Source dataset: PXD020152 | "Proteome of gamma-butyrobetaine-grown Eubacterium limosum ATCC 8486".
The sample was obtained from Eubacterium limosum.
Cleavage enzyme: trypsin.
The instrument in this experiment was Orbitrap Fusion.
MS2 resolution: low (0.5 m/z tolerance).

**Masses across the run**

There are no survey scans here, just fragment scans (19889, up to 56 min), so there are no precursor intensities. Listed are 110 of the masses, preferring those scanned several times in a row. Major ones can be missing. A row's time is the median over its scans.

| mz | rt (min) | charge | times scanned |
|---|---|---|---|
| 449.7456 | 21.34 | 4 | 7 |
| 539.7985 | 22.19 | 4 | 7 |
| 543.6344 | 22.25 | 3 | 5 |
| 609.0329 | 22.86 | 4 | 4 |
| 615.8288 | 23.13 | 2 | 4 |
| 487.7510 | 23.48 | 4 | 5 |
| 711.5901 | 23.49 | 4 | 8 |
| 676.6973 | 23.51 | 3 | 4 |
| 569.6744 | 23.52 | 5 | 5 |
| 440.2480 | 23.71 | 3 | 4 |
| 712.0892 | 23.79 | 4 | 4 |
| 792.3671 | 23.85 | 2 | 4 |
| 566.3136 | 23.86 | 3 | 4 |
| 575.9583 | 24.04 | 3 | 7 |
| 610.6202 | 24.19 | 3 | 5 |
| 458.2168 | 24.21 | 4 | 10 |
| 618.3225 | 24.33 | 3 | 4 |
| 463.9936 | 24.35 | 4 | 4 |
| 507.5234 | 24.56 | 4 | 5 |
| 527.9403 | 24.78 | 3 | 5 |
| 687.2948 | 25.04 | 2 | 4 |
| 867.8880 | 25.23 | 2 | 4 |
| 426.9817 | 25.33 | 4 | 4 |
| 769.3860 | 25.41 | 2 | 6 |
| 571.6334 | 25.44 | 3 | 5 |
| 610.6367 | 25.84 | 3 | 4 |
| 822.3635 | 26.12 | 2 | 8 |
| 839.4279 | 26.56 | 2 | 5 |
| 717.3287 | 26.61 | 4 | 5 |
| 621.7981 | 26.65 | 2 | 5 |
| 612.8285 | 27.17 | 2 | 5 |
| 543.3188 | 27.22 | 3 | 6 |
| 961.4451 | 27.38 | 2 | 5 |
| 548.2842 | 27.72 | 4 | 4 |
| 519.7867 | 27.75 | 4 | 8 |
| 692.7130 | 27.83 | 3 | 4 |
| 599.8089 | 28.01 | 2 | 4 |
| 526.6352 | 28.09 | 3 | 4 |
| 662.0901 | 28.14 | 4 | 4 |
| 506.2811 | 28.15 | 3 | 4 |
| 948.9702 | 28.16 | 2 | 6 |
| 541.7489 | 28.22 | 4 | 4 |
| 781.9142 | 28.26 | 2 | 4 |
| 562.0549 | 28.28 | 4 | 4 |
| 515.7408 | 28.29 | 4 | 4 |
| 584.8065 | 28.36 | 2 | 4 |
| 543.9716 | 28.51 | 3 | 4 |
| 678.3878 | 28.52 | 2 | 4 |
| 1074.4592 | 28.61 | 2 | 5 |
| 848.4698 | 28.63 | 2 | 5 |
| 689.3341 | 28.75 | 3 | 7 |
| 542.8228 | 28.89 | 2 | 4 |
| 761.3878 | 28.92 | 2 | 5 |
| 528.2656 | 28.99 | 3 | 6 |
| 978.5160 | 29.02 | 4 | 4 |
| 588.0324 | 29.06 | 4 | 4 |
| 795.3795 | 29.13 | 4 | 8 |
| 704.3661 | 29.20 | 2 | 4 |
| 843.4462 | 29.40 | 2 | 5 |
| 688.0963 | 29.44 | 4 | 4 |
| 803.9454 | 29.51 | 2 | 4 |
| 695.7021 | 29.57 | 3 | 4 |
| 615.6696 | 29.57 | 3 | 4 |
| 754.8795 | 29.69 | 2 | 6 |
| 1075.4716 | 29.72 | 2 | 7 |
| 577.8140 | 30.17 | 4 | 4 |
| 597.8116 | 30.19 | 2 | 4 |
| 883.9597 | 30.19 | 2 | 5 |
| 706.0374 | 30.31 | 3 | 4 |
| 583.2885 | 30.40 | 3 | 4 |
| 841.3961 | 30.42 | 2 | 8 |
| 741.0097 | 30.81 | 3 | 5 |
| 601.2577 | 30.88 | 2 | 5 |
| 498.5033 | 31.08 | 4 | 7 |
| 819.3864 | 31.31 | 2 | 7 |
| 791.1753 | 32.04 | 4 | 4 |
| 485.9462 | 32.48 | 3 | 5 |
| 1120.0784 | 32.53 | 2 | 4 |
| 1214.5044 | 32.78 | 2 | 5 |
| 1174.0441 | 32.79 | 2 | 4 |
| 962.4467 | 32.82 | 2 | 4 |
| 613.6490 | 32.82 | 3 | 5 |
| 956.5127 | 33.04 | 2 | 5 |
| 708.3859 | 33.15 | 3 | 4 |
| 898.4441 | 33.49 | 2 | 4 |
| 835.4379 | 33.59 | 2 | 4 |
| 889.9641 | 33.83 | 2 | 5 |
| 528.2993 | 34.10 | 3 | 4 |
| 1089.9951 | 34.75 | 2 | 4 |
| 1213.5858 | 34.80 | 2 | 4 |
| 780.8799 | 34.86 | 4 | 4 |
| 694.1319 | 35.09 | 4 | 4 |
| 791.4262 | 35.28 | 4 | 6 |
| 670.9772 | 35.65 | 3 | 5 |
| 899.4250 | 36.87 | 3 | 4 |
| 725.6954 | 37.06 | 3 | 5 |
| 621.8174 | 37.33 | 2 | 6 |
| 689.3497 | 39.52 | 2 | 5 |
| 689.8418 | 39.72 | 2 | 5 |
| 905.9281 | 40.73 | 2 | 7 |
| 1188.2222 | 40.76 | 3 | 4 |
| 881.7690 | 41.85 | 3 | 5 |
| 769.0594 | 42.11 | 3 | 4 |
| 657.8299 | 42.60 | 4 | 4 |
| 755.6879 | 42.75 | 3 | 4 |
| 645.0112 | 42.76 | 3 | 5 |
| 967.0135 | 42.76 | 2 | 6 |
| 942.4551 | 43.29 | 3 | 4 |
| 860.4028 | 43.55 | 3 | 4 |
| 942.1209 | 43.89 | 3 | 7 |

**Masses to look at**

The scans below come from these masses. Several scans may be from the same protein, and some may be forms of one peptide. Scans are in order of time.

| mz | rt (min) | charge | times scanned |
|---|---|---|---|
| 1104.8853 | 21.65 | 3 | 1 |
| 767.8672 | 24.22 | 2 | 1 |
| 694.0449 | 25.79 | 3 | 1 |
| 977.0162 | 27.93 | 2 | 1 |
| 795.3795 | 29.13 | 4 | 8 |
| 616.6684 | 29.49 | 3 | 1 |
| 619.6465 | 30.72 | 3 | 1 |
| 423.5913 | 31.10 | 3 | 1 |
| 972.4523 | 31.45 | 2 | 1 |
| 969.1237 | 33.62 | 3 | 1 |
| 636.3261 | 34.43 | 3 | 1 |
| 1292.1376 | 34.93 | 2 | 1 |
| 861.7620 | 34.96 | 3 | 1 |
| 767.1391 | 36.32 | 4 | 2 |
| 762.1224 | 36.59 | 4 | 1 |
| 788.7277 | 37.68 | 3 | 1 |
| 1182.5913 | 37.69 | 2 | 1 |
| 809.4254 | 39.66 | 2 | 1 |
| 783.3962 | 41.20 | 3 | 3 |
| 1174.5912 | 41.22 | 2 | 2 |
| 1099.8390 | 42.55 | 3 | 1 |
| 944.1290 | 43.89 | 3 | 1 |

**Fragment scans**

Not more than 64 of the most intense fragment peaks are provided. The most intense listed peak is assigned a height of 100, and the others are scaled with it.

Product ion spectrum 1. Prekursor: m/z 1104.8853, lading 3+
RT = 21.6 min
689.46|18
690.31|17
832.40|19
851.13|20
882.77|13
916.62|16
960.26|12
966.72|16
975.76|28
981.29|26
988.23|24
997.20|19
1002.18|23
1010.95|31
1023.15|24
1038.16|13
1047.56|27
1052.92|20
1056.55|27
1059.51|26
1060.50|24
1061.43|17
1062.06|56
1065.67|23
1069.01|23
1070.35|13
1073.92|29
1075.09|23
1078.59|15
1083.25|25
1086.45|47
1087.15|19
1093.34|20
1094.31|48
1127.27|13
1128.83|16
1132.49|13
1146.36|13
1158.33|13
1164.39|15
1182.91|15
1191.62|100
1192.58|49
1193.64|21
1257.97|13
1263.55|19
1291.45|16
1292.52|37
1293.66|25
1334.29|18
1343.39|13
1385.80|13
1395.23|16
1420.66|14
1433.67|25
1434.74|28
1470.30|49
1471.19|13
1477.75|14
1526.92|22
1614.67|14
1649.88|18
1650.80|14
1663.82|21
Peptide call: ILADIDYSGSEVAVMVN[+0.9840]GGGATPAMELYILNK
How sure: 0.90
Other contenders: none in contention
Source protein: phosphoenolpyruvate--glycerone phosphotransferase (dhaK, A0AAC9W3S7)
Interpreted peaks: 1094.31: y9 | 1191.62: y10 | 1292.52: y11 | 1420.66: y13 | 1477.75: y14 | 1649.88: y16 | 1182.91: y23^2 | 1164.39: b11 | 1263.55: b12 | 1433.67: b14 | 1663.82: b16 | 832.40: b16^2 | 1010.95: b21^2 | 1470.30: b29^2 | 1526.92: b30^2 | 1146.36: b11-H2O | 1192.58: y10 iso1 | 1293.66: y11 iso1 | 1434.74: b14 iso1 | 1650.80: y16 iso1

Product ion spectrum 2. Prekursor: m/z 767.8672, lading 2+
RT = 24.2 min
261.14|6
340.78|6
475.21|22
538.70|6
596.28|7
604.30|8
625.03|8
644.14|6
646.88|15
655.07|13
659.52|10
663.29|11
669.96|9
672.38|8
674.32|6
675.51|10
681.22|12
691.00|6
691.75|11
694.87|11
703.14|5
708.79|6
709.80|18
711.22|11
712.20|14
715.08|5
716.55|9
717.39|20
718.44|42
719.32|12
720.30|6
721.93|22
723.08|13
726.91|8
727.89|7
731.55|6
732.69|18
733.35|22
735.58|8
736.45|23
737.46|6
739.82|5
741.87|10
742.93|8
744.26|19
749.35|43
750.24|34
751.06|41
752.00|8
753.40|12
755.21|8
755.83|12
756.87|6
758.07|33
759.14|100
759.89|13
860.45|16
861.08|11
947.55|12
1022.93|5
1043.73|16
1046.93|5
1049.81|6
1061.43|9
Peptide call: QSEENTELETINK
How sure: 0.99
Other contenders: none in contention
Source protein: Uncharacterized protein (B2M23_09875, A0AAC9QUA6)
Interpreted peaks: 261.14: y2 | 475.21: y4 | 604.30: y5 | 717.39: y6 | 947.55: y8 | 1061.43: y9 | 672.38: b6-NH3 | 759.14: precursor-H2O^2

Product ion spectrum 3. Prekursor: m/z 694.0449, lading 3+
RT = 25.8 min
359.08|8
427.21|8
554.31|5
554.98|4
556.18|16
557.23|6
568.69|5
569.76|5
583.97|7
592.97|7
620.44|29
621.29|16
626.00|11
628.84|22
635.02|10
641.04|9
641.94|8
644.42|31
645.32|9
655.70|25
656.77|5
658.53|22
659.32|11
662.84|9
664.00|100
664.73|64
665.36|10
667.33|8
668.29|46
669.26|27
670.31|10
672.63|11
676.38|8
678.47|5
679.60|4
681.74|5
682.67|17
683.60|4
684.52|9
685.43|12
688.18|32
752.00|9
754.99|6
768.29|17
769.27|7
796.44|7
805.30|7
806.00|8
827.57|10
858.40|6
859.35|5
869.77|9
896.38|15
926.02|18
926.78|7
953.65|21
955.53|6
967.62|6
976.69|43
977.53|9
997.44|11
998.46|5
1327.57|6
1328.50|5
Peptide call: KTLQTIAAGAQTQVIEHDR
How sure: 0.99
Other contenders: none in contention
Source protein: EFR1 family ferrodoxin (B2M23_19740, A0AAC9W5A0)
Interpreted peaks: 427.21: y3 | 556.18: y4 | 669.26: y5 | 768.29: y6 | 896.38: y7 | 997.44: y8 | 662.84: y12^2 | 754.99: y14^2 | 805.30: y15^2 | 869.77: y16^2 | 926.02: y17^2 | 976.69: y18^2 | 685.43: b6 | 955.53: b10 | 592.97: b12^2 | 953.65: b18^2 | 796.44: y15-H2O^2 | 967.62: y18-H2O^2 | 667.33: b6-H2O | 668.29: b6-NH3 | 827.57: b16^2 or b8 | 688.18: precursor-H2O^3 | 557.23: y4 iso1 | 670.31: y5 iso1 | 769.27: y6 iso1 | 998.46: y8 iso1

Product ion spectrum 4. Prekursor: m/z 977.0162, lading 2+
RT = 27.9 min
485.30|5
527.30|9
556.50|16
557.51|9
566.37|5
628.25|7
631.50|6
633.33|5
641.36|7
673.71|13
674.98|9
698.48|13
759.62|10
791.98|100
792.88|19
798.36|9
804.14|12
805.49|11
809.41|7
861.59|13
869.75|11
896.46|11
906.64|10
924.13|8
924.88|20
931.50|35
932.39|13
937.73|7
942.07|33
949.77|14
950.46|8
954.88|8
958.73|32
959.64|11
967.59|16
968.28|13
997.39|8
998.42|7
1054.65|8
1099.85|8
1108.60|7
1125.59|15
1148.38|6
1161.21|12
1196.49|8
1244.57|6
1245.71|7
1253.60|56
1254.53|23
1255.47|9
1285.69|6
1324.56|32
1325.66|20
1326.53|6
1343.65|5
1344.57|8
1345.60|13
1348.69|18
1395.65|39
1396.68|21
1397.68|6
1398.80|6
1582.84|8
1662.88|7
Peptide call: TLQTIAAGAQTQVIEHDR as its M+1 isotope
How sure: 0.99
Other contenders: none in contention
Source protein: EFR1 family ferrodoxin (B2M23_19740, A0AAC9W5A0)
Interpreted peaks: 896.46: y7 | 997.39: y8 | 1125.59: y9 | 1196.49: y10 | 1253.60: y11 | 1324.56: y12 | 1395.65: y13 | 698.48: y13^2 | 805.49: y15^2 | 869.75: y16^2 | 628.25: b6 | 1662.88: b16 | 1108.60: y9-NH3 | 809.41: b9-H2O | 967.59: precursor-H2O^2 | 968.28: precursor-NH3^2 | 1254.53: y11 iso1 | 1325.66: y12 iso1

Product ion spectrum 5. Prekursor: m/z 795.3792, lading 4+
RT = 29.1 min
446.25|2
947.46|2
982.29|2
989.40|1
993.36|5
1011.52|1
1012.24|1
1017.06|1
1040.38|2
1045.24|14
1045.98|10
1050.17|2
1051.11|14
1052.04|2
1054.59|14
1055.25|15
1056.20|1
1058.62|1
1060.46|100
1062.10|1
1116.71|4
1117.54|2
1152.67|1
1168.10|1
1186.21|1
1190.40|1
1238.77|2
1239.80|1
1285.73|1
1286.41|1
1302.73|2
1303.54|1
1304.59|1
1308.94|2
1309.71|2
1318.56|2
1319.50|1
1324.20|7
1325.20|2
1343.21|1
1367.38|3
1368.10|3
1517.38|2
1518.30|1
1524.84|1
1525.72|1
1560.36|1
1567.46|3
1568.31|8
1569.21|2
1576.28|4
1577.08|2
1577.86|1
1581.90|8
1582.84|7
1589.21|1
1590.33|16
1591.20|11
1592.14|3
Peptide call: not identified

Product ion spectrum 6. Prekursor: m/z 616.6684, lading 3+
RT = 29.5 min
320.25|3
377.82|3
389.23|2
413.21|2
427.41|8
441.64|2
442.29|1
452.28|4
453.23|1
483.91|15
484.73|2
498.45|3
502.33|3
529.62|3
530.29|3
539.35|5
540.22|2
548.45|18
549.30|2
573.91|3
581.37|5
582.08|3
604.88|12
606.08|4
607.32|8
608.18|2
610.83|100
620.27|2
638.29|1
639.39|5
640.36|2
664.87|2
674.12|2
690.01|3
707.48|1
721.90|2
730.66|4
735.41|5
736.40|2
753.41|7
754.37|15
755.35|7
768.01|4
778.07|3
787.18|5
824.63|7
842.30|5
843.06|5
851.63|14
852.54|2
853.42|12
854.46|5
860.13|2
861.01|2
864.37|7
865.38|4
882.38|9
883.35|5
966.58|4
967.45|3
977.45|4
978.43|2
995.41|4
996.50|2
Peptide call: EALRPAN[+0.9840]EIVDHLLEK
How sure: 0.90
Other contenders: none in contention
Source protein: phosphoenolpyruvate--glycerone phosphotransferase (dhaK, A0AAC9W3S7)
Interpreted peaks: 502.33: y4 | 639.39: y5 | 754.37: y6 | 853.42: y7 | 966.58: y8 | 483.91: y8^2 | 548.45: y9^2 | 690.01: y12^2 | 768.01: y13^2 | 860.13: y15^2 | 753.41: b7 | 882.38: b8 | 995.41: b9 | 851.63: b15^2 | 452.28: b4-H2O | 735.41: b7-H2O | 864.37: b8-H2O | 977.45: b9-H2O | 610.83: precursor-H2O^3 | 453.23: b4-H2O iso1 | 640.36: y5 iso1 | 755.35: y6 iso1 | 854.46: y7 iso1 | 883.35: b8 iso1 | 967.45: y8 iso1 | 996.50: b9 iso1

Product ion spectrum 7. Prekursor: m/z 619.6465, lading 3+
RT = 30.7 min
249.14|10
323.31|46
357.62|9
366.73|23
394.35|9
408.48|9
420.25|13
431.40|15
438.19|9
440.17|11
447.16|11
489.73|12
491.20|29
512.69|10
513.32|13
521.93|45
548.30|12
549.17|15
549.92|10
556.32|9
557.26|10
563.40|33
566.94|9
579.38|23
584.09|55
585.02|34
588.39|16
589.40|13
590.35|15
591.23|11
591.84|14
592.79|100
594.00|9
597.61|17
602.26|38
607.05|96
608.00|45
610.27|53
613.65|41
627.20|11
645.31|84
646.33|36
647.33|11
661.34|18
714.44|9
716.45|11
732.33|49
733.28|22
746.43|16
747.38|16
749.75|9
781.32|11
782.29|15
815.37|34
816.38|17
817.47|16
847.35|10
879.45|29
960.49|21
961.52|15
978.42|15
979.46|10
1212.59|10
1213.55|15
Peptide call: MKDIDLVYFSPTGNTR
How sure: 0.90
Other contenders: none in contention
Source protein: EFR1 family ferrodoxin (B2M23_19740, A0AAC9W5A0)
Interpreted peaks: 447.16: y4 | 548.30: y5 | 645.31: y6 | 323.31: y6^2 | 732.33: y7 | 366.73: y7^2 | 879.45: y8 | 440.17: y8^2 | 521.93: y9^2 | 716.45: b6 | 815.37: b7 | 408.48: b7^2 | 978.42: b8 | 489.73: b8^2 | 563.40: b9^2 | 1212.59: b10 | 607.05: b10^2 | 960.49: b8-H2O | 613.65: precursor-H2O^3 | 646.33: y6 iso1 | 733.28: y7 iso1 | 816.38: b7 iso1 | 961.52: b8-H2O iso1 | 979.46: b8 iso1

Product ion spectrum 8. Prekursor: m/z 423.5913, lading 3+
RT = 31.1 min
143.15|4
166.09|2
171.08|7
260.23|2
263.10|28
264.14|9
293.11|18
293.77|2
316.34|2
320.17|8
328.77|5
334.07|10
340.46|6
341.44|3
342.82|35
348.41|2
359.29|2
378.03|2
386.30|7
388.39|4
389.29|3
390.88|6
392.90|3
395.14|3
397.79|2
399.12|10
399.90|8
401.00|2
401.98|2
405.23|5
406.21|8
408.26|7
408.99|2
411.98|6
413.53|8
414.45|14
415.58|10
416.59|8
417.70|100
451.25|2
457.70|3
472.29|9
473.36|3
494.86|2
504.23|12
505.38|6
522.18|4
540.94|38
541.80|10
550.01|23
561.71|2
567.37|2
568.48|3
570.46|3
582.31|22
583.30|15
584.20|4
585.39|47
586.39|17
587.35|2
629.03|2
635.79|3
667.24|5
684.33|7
Peptide call: AVDAGNGVLLVIK
How sure: 0.99
Other contenders: none in contention
Source protein: phosphoenolpyruvate--glycerone phosphotransferase (dhaK, A0AAC9W3S7)
Interpreted peaks: 359.29: y3 | 472.29: y4 | 585.39: y5 | 550.01: y11^2 | 171.08: b2 | 684.33: b8 | 399.12: b9^2 | 540.94: y11-H2O^2 | 293.11: b7^2 or y5^2 | 342.82: b8^2 or y6^2 | 417.70: precursor-H2O^3 | 473.36: y4 iso1 | 586.39: y5 iso1

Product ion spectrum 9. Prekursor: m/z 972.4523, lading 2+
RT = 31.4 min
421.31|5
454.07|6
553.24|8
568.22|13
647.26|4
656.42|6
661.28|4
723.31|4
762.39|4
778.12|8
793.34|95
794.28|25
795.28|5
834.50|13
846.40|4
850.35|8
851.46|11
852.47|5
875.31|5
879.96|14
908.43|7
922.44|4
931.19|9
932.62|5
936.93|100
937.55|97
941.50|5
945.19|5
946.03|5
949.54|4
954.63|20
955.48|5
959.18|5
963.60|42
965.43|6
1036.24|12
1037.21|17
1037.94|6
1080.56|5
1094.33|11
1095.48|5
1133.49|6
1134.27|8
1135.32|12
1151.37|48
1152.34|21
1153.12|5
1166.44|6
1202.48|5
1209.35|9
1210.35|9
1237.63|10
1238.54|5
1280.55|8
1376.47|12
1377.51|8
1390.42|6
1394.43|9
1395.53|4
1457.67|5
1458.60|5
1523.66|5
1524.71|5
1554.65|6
Peptide call: EIGADGYAEDAGAAVVFC[+57.0215]K as its M+1 isotope
How sure: 0.99
Other contenders: none in contention
Source protein: Corrinoid protein (A0A191T869)
Interpreted peaks: 454.07: y3 | 553.24: y4 | 723.31: y6 | 851.46: y8 | 922.44: y9 | 1037.21: y10 | 1166.44: y11 | 1237.63: y12 | 1457.67: y14 | 1390.42: b15 | 834.50: y8-NH3 | 1554.65: y15-H2O | 1202.48: b13-H2O | 852.47: y8 iso1 | 1238.54: y12 iso1 | 1458.60: y14 iso1

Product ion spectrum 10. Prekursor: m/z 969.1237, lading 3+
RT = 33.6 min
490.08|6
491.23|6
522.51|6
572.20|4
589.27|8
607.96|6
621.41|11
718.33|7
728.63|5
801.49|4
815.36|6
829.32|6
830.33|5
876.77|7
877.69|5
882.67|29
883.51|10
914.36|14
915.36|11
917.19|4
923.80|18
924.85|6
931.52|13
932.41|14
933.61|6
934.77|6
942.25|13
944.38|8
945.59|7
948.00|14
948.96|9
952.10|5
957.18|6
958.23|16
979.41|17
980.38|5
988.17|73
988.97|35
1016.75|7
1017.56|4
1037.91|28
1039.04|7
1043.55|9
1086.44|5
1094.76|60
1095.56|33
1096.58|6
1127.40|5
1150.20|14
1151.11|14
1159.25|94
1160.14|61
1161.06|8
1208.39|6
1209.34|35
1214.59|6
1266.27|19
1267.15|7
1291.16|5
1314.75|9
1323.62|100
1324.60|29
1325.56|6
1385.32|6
Peptide call: FINDVENVENEM[+15.9949]LEGIVDAHPDYVK
How sure: 0.99
Other contenders: none in contention
Source protein: phosphoenolpyruvate--glycerone phosphotransferase (dhaK, A0AAC9W3S7)
Interpreted peaks: 621.41: y5 | 829.32: y7 | 944.38: y8 | 1043.55: y9 | 728.63: y13^2 | 923.80: y16^2 | 988.17: y17^2 | 1037.91: y18^2 | 1094.76: y19^2 | 1159.25: y20^2 | 1266.27: y22^2 | 882.67: y23^3 | 490.08: b4 | 589.27: b5 | 718.33: b6 | 931.52: b8 | 932.41: b16^2 | 1150.20: y20-H2O^2 | 815.36: b7-NH3 | 979.41: y17-NH3^2 or y17-H2O^2

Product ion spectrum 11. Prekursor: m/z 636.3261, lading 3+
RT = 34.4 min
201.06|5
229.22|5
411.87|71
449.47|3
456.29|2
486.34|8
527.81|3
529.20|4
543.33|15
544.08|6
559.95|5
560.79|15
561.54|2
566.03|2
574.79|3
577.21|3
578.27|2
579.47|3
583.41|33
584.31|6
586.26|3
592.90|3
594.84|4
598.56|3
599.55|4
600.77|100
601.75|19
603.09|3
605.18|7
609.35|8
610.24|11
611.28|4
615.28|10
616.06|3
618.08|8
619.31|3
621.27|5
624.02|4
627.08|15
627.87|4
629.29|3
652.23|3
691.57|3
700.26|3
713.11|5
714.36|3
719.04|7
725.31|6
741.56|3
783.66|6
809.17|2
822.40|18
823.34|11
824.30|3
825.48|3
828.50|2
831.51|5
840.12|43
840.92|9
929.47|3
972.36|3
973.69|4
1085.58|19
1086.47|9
Peptide call: DILEEKPFIPFNMGEK
How sure: 0.99
Other contenders: none in contention
Source protein: CRISPR-associated endonuclease Cas1 (cas1, A0AAC9W267)
Interpreted peaks: 725.31: y6 | 822.40: y7 | 411.87: y7^2 | 719.04: y12^2 | 840.12: y14^2 | 229.22: b2 | 1085.58: b9 | 543.33: b9^2 | 201.06: a2 | 823.34: y7 iso1 | 1086.47: b9 iso1

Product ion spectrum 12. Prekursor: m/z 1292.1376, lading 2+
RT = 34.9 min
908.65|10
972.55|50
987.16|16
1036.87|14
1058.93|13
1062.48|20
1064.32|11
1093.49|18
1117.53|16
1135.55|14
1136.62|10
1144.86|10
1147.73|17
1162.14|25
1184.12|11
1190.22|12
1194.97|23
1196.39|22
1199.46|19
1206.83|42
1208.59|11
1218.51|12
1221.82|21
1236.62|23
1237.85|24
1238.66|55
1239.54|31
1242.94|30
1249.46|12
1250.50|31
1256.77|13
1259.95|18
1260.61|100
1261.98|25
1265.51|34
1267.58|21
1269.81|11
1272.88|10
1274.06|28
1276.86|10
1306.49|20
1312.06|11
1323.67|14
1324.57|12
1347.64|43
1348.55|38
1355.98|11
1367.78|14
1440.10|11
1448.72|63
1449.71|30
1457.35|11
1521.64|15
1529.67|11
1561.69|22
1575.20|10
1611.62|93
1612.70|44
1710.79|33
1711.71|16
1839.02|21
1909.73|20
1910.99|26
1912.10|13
Peptide call: GM[+15.9949]LDAAVAGAVYTSPTPDQVYEAIK
How sure: 0.90
Other contenders: none in contention
Source protein: phosphoenolpyruvate--glycerone phosphotransferase (dhaK, A0AAC9W3S7)
Interpreted peaks: 1062.48: y9 | 1260.61: y11 | 1347.64: y12 | 1448.72: y13 | 1611.62: y14 | 1710.79: y15 | 1839.02: y17 | 1190.22: y23^2 | 972.55: b11 | 1135.55: b12 | 1236.62: b13 | 1323.67: b14 | 1521.64: b16 | 1117.53: b12-H2O | 1218.51: b13-H2O | 1208.59: a13 | 1136.62: b12 iso1 | 1324.57: b14 iso1 | 1348.55: y12 iso1 | 1449.71: y13 iso1 | 1612.70: y14 iso1 | 1711.71: y15 iso1

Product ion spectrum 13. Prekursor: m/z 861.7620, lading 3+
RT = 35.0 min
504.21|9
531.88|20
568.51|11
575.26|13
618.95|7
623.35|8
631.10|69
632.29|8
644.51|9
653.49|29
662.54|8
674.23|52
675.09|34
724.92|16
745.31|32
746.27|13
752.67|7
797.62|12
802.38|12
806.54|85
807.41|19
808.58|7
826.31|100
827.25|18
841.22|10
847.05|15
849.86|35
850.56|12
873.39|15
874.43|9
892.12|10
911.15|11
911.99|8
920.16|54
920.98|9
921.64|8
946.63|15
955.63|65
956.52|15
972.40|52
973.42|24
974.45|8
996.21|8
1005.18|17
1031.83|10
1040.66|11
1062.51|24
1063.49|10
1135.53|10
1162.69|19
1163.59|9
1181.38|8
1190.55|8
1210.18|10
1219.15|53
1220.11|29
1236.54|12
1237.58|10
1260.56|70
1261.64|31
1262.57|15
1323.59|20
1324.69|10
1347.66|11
Same neutral mass as scan 12, in a different charge state and at about the same time. Shared peaks include scan 12's b11, b12, b13, b14, y9, y11, y12 and y23^2.
Peptide call: GM[+15.9949]LDAAVAGAVYTSPTPDQVYEAIK
How sure: 0.99
Other contenders: none in contention
Source protein: phosphoenolpyruvate--glycerone phosphotransferase (dhaK, A0AAC9W3S7)
Interpreted peaks: 623.35: y5 | 1062.51: y9 | 531.88: y9^2 | 1260.56: y11 | 1347.66: y12 | 724.92: y13^2 | 806.54: y14^2 | 920.16: y17^2 | 955.63: y18^2 | 1005.18: y19^2 | 1040.66: y20^2 | 1190.55: y23^2 | 504.21: b5 | 575.26: b6 | 674.23: b7 | 745.31: b8 | 802.38: b9 | 873.39: b10 | 972.40: b11 | 1135.53: b12 | 568.51: b12^2 | 1236.54: b13 | 618.95: b13^2 | 1323.59: b14 | 662.54: b14^2 | 1162.69: b23^2 | 1219.15: b24^2 | 847.05: y15-H2O^2 | 653.49: b14-H2O^2 | 1210.18: b24-H2O^2 | 746.27: b8 iso1 | 874.43: b10 iso1 | 973.42: b11 iso1 | 1063.49: y9 iso1 | 1237.58: b13 iso1 | 1261.64: y11 iso1 | 1324.69: b14 iso1

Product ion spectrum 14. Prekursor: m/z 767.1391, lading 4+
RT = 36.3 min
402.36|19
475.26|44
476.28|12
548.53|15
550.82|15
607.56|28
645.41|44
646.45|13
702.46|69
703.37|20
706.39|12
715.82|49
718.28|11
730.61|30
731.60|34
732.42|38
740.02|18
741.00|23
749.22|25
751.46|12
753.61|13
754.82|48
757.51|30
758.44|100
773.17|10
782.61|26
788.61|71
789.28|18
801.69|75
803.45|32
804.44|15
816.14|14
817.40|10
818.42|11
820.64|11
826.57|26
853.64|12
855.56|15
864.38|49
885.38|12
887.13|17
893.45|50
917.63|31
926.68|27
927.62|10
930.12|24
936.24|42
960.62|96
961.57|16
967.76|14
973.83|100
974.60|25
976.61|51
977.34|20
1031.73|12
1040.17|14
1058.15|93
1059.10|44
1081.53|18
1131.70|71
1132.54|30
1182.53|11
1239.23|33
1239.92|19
Peptide call: TSHYIGIITNIEEDHLDYFTGGLSQIK as its M+1 isotope
How sure: 0.99
Other contenders: none in contention
Source protein: UDP-N-acetylmuramate--L-alanine ligase (murC, A0AAC9QTG1)
Interpreted peaks: 475.26: y4 | 645.41: y6 | 702.46: y7 | 803.45: y8 | 402.36: y8^2 | 740.02: y13^2 | 926.68: y16^2 | 1040.17: y18^2 | 885.38: b8 | 550.82: b10^2 | 607.56: b11^2 | 976.61: b17^2 | 1058.15: b18^2 | 1131.70: b19^2 | 754.82: b19^3 | 1182.53: b20^2 | 1239.23: b22^2 | 826.57: b22^3 | 864.38: b23^3 | 893.45: b24^3 | 973.83: b26^3 | 788.61: b20^3 or y14-H2O^2 | 476.28: y4 iso1 | 646.45: y6 iso1 | 703.37: y7 iso1 | 804.44: y8 iso1

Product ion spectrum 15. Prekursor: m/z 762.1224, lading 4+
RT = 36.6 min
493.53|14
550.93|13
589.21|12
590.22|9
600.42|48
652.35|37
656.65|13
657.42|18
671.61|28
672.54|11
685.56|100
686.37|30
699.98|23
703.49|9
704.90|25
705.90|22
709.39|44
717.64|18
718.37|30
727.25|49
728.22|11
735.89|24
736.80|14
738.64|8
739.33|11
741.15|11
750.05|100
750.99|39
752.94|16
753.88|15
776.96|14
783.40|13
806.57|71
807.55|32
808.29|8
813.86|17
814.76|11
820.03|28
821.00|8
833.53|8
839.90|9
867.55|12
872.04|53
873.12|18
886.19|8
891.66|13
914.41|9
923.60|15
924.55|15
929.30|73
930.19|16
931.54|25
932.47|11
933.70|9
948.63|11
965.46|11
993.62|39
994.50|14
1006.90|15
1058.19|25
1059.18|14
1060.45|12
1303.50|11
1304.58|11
Relative to scan 10, the neutral mass is about 140.11 Da heavier. Recurring here: that scan's b5, b6 and b8. Moved by the same mass, divided by the ion's charge: scan 10's y16^2 to 993.62 (y17^2 here), y17^2 to 1058.19 (y18^2 here), y23^3 to 929.30 (y24^3 here).
Peptide call: FINDVENVENEMLEGIVDAHPDYVKR
How sure: 0.99
Other contenders: none in contention
Source protein: phosphoenolpyruvate--glycerone phosphotransferase (dhaK, A0AAC9W3S7)
Interpreted peaks: 914.41: y7 | 550.93: y9^2 | 600.42: y10^2 | 685.56: y12^2 | 750.05: y13^2 | 806.57: y14^2 | 872.04: y15^2 | 993.62: y17^2 | 1058.19: y18^2 | 776.96: y20^3 | 820.03: y21^3 | 929.30: y24^3 | 589.21: b5 | 718.37: b6 | 931.54: b8 | 1060.45: b9 | 1303.50: b11 | 867.55: b15^2 | 932.47: b8 iso1 | 1304.58: b11 iso1

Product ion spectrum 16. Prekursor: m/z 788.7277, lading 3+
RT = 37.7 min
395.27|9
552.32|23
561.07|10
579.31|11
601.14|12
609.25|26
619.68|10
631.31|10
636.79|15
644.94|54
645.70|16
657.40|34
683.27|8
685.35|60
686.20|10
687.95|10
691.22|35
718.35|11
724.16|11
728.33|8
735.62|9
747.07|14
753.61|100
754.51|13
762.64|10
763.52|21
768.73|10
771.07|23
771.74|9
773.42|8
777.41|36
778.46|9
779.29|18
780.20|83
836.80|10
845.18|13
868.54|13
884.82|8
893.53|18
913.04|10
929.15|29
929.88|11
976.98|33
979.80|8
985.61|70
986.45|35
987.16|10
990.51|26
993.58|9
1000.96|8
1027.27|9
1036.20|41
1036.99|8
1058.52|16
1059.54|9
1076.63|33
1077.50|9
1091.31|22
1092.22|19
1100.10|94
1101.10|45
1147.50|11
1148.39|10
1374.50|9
Peptide call: LDDEM[+15.9949]KELLNAPADTIALTQF
How sure: 0.99
Other contenders: none in contention
Source protein: phosphoenolpyruvate--glycerone phosphotransferase (dhaK, A0AAC9W3S7)
Interpreted peaks: 395.27: y3 | 579.31: y5 | 1076.63: y10 | 1147.50: y11 | 990.51: b8 | 552.32: b9^2 | 609.25: b10^2 | 644.94: b11^2 | 836.80: b15^2 | 893.53: b16^2 | 929.15: b17^2 | 985.61: b18^2 | 1036.20: b19^2 | 1100.10: b20^2 | 777.41: b14-H2O^2 | 1077.50: y10 iso1 | 1148.39: y11 iso1

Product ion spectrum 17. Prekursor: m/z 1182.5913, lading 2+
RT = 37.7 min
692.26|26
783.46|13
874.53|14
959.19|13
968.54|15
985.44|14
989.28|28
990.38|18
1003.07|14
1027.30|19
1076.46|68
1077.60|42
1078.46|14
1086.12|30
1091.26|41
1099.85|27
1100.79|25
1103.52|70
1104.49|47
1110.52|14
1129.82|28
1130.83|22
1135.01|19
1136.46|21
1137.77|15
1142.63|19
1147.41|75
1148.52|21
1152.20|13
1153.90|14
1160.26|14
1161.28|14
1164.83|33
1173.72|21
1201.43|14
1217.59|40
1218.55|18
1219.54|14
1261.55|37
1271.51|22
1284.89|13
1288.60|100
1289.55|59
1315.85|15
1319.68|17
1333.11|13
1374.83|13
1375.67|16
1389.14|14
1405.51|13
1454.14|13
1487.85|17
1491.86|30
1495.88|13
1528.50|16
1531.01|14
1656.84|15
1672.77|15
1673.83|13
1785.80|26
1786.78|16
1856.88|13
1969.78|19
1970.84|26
Peptide call: LDDEM[+15.9949]KELLNAPADTIALTQF
How sure: 0.99
Other contenders: none in contention
Source protein: phosphoenolpyruvate--glycerone phosphotransferase (dhaK, A0AAC9W3S7)
Interpreted peaks: 692.26: y6 | 1076.46: y10 | 1147.41: y11 | 1261.55: y12 | 1374.83: y13 | 1487.85: y14 | 1103.52: b9 | 1217.59: b10 | 1288.60: b11 | 1672.77: b15 | 1785.80: b16 | 1856.88: b17 | 1969.78: b18 | 1271.51: b11-NH3 | 1173.72: precursor-H2O^2 | 1077.60: y10 iso1 | 1104.49: b9 iso1 | 1148.52: y11 iso1 | 1218.55: b10 iso1 | 1289.55: b11 iso1 | 1673.83: b15 iso1 | 1786.78: b16 iso1 | 1970.84: b18 iso1

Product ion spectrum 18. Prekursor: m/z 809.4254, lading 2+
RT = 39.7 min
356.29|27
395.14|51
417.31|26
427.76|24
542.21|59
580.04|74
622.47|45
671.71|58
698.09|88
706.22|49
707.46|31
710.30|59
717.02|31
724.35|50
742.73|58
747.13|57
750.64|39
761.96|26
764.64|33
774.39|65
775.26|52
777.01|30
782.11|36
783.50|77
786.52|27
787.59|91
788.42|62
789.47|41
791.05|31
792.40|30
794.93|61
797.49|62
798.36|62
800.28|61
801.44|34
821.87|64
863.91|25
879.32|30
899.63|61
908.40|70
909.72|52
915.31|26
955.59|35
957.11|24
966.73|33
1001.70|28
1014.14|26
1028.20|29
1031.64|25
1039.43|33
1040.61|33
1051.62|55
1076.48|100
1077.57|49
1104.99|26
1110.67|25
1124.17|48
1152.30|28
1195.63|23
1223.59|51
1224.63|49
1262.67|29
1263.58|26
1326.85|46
Peptide call: unknown

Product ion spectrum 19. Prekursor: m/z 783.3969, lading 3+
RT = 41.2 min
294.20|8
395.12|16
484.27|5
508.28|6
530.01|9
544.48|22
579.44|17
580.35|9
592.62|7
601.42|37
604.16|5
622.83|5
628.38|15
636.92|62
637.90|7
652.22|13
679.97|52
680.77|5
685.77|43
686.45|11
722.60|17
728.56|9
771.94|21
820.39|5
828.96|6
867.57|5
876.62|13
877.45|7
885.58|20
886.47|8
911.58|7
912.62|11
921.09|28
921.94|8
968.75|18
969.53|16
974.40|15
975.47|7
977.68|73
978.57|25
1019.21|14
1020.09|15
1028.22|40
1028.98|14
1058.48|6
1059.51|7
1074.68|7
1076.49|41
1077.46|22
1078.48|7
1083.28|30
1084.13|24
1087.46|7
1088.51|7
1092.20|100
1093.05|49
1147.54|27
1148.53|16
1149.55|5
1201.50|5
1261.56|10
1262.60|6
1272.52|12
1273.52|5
Relative to scan 16, the neutral mass is about 15.99 Da lighter. The peaks in common include that scan's y3, y10 and y11. Shifted by that mass, divided by the ion's charge: scan 16's b8 to 974.40, b9^2 to 544.48, b10^2 to 601.42, b11^2 to 636.92, b15^2 to 828.96.
Peptide call: LDDEMKELLNAPADTIALTQF
How sure: 0.99
Other contenders: none in contention
Source protein: phosphoenolpyruvate--glycerone phosphotransferase (dhaK, A0AAC9W3S7)
Interpreted peaks: 294.20: y2 | 395.12: y3 | 508.28: y4 | 1076.49: y10 | 1147.54: y11 | 1261.56: y12 | 604.16: b5 | 974.40: b8 | 1087.46: b9 | 544.48: b9^2 | 1201.50: b10 | 601.42: b10^2 | 1272.52: b11 | 636.92: b11^2 | 685.77: b12^2 | 828.96: b15^2 | 885.58: b16^2 | 921.09: b17^2 | 977.68: b18^2 | 1028.22: b19^2 | 1092.20: b20^2 | 1058.48: y10-H2O | 876.62: b16-H2O^2 | 1019.21: b19-H2O^2 | 975.47: b8 iso1 | 1077.46: y10 iso1 | 1148.53: y11 iso1 | 1262.60: y12 iso1 | 1273.52: b11 iso1

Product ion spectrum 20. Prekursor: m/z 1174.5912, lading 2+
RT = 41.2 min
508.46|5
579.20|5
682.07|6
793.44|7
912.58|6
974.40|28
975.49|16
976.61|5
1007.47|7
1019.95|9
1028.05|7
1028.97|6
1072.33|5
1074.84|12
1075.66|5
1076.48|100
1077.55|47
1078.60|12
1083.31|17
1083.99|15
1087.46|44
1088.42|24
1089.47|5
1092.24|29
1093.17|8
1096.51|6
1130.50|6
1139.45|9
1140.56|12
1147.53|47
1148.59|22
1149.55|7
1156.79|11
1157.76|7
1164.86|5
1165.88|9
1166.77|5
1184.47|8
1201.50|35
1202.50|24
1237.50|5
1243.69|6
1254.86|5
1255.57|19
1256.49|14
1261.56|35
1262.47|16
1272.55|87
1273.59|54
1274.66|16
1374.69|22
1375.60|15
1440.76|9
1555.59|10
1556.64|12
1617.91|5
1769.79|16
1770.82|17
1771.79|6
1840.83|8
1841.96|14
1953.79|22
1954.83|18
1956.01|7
Same neutral mass as scan 19, in a different charge state and at about the same time. Recurring here: that scan's b9, b10, b11, b19^2, b20^2, y10, y11 and y12.
Peptide call: LDDEMKELLNAPADTIALTQF
How sure: 0.99
Other contenders: none in contention
Source protein: phosphoenolpyruvate--glycerone phosphotransferase (dhaK, A0AAC9W3S7)
Interpreted peaks: 579.20: y5 | 793.44: y7 | 1076.48: y10 | 1147.53: y11 | 1261.56: y12 | 1374.69: y13 | 974.40: b8 | 1087.46: b9 | 1201.50: b10 | 1272.55: b11 | 1440.76: b13 | 1555.59: b14 | 1769.79: b16 | 1840.83: b17 | 1953.79: b18 | 1028.05: b19^2 | 1092.24: b20^2 | 1130.50: y11-NH3 | 1243.69: y12-H2O | 1184.47: b10-NH3 | 1255.57: b11-NH3 | 975.49: b8 iso1 | 1077.55: y10 iso1 | 1088.42: b9 iso1 | 1148.59: y11 iso1 | 1202.50: b10 iso1 | 1256.49: b11-NH3 iso1 | 1262.47: y12 iso1 | 1273.59: b11 iso1 | 1375.60: y13 iso1 | 1770.82: b16 iso1 | 1954.83: b18 iso1

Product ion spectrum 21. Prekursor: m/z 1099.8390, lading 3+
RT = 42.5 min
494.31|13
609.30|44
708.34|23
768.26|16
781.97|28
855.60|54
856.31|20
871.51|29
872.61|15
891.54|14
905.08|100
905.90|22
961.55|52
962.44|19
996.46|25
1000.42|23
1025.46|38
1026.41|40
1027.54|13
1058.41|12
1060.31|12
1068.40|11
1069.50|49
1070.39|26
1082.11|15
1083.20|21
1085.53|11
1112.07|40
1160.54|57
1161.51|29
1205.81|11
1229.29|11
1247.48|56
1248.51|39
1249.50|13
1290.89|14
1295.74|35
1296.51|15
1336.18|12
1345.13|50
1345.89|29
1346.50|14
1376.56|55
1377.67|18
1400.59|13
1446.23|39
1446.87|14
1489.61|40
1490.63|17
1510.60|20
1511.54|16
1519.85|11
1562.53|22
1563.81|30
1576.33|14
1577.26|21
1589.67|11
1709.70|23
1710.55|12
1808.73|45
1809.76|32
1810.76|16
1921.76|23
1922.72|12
Peptide call: LPEIGGNAC[+57.0215]LGDSDYFVIESC[+57.0215]EYVDSFLK
How sure: 0.90
Other contenders: none in contention
Source protein: UDP-N-acetylmuramate--L-alanine ligase (murC, A0AAC9QTG1)
Interpreted peaks: 494.31: y4 | 609.30: y5 | 708.34: y6 | 871.51: y7 | 1000.42: y8 | 1160.54: y9 | 1247.48: y10 | 1376.56: y11 | 1489.61: y12 | 1025.46: b10 | 1562.53: b15 | 781.97: b15^2 | 1709.70: b16 | 855.60: b16^2 | 1808.73: b17 | 905.08: b17^2 | 1921.76: b18 | 961.55: b18^2 | 1026.41: b19^2 | 1069.50: b20^2 | 1295.74: b23^2 | 1345.13: b24^2 | 1446.23: b26^2 | 1519.85: b27^2 | 1576.33: b28^2 | 1336.18: b24-H2O^2 | 1510.60: b27-H2O^2 | 872.61: y7 iso1 | 1161.51: y9 iso1 | 1248.51: y10 iso1 | 1377.67: y11 iso1 | 1490.63: y12 iso1 | 1710.55: b16 iso1 | 1809.76: b17 iso1 | 1922.72: b18 iso1

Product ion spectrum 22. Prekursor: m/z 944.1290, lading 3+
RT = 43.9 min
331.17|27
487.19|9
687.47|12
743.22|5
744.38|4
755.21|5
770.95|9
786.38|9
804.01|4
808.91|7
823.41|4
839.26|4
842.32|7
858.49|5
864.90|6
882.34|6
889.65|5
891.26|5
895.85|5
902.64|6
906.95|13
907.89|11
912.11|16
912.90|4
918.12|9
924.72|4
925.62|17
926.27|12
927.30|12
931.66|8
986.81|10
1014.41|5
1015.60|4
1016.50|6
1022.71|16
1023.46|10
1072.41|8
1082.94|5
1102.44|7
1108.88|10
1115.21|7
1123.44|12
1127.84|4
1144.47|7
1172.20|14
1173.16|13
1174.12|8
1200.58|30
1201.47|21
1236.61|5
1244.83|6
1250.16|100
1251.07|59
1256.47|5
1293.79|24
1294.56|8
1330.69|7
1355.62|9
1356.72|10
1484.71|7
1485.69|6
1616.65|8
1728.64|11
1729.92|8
Peptide call: ELVLEGEDEEIVEMIDEAVEAGVSPK as its M+1 isotope
How sure: 0.99
Other contenders: none in contention
Source protein: Corrinoid protein (A0A191T869)
Interpreted peaks: 331.17: y3 | 487.19: y5 | 687.47: y7 | 786.38: y8 | 1123.44: y21^2 | 1244.83: y23^2 | 1014.41: b9 | 1256.47: b11 | 1355.62: b12 | 1484.71: b13 | 1728.64: b15 | 864.90: b15^2 | 1022.71: b18^2 | 1072.41: b19^2 | 1172.20: b21^2 | 1200.58: b22^2 | 1250.16: b23^2 | 1293.79: b24^2 | 1485.69: b13 iso1

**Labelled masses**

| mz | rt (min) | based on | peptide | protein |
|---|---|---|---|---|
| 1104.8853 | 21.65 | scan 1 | ILADIDYSGSEVAVMVN[+0.9840]GGGATPAMELYILNK | dhaK |
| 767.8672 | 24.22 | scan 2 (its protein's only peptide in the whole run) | QSEENTELETINK | Uncharacterized protein (A0AAC9QUA6) (rests on one peptide) |
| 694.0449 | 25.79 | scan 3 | KTLQTIAAGAQTQVIEHDR | EFR1 family ferrodoxin (A0AAC9W5A0) |
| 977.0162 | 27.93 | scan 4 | TLQTIAAGAQTQVIEHDR as its M+1 isotope | EFR1 family ferrodoxin (A0AAC9W5A0) |
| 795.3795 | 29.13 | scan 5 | unknown | - |
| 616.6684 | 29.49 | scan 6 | EALRPAN[+0.9840]EIVDHLLEK | dhaK |
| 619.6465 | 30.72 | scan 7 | MKDIDLVYFSPTGNTR | EFR1 family ferrodoxin (A0AAC9W5A0) |
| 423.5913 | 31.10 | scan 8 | AVDAGNGVLLVIK | dhaK |
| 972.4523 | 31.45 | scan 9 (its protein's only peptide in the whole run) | EIGADGYAEDAGAAVVFC[+57.0215]K as its M+1 isotope | Corrinoid protein (A0A191T869) (rests on one peptide) |
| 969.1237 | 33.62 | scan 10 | FINDVENVENEM[+15.9949]LEGIVDAHPDYVK | dhaK |
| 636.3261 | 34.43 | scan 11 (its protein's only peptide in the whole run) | DILEEKPFIPFNMGEK | cas1 (rests on one peptide) |
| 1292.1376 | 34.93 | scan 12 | GM[+15.9949]LDAAVAGAVYTSPTPDQVYEAIK | dhaK |
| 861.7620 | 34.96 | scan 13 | GM[+15.9949]LDAAVAGAVYTSPTPDQVYEAIK | dhaK |
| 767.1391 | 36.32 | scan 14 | TSHYIGIITNIEEDHLDYFTGGLSQIK as its M+1 isotope | murC |
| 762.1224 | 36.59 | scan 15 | FINDVENVENEMLEGIVDAHPDYVKR | dhaK |
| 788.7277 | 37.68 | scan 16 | LDDEM[+15.9949]KELLNAPADTIALTQF | dhaK |
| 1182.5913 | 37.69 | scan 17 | LDDEM[+15.9949]KELLNAPADTIALTQF | dhaK |
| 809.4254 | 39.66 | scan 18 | unknown | - |
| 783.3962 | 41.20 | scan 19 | LDDEMKELLNAPADTIALTQF | dhaK |
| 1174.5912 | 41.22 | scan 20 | LDDEMKELLNAPADTIALTQF | dhaK |
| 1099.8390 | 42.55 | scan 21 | LPEIGGNAC[+57.0215]LGDSDYFVIESC[+57.0215]EYVDSFLK | murC |
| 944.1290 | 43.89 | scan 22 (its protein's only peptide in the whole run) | ELVLEGEDEEIVEMIDEAVEAGVSPK as its M+1 isotope | Corrinoid protein (A0A191T869) (rests on one peptide) |

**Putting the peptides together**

- Scans 1, 6, 8, 10, 12, 13, 15, 16, 17, 19 and 20: 7 peptides of phosphoenolpyruvate--glycerone phosphotransferase (dhaK, A0AAC9W3S7). These scans cover residues 4-29, 67-104, 226-273 and 310-330 of its 330 residues.
- Scans 3, 4 and 7: 3 peptides of EFR1 family ferrodoxin (B2M23_19740, A0AAC9W5A0). These scans cover residues 1-35 of its 262 residues.
- Scans 9 and 22: 2 peptides of Corrinoid protein (A0A191T869). These scans cover residues 35-60 and 210-228 of its 233 residues.
- Scans 14 and 21: 2 peptides of UDP-N-acetylmuramate--L-alanine ligase (murC, A0AAC9QTG1). These scans cover residues 152-207 of its 471 residues.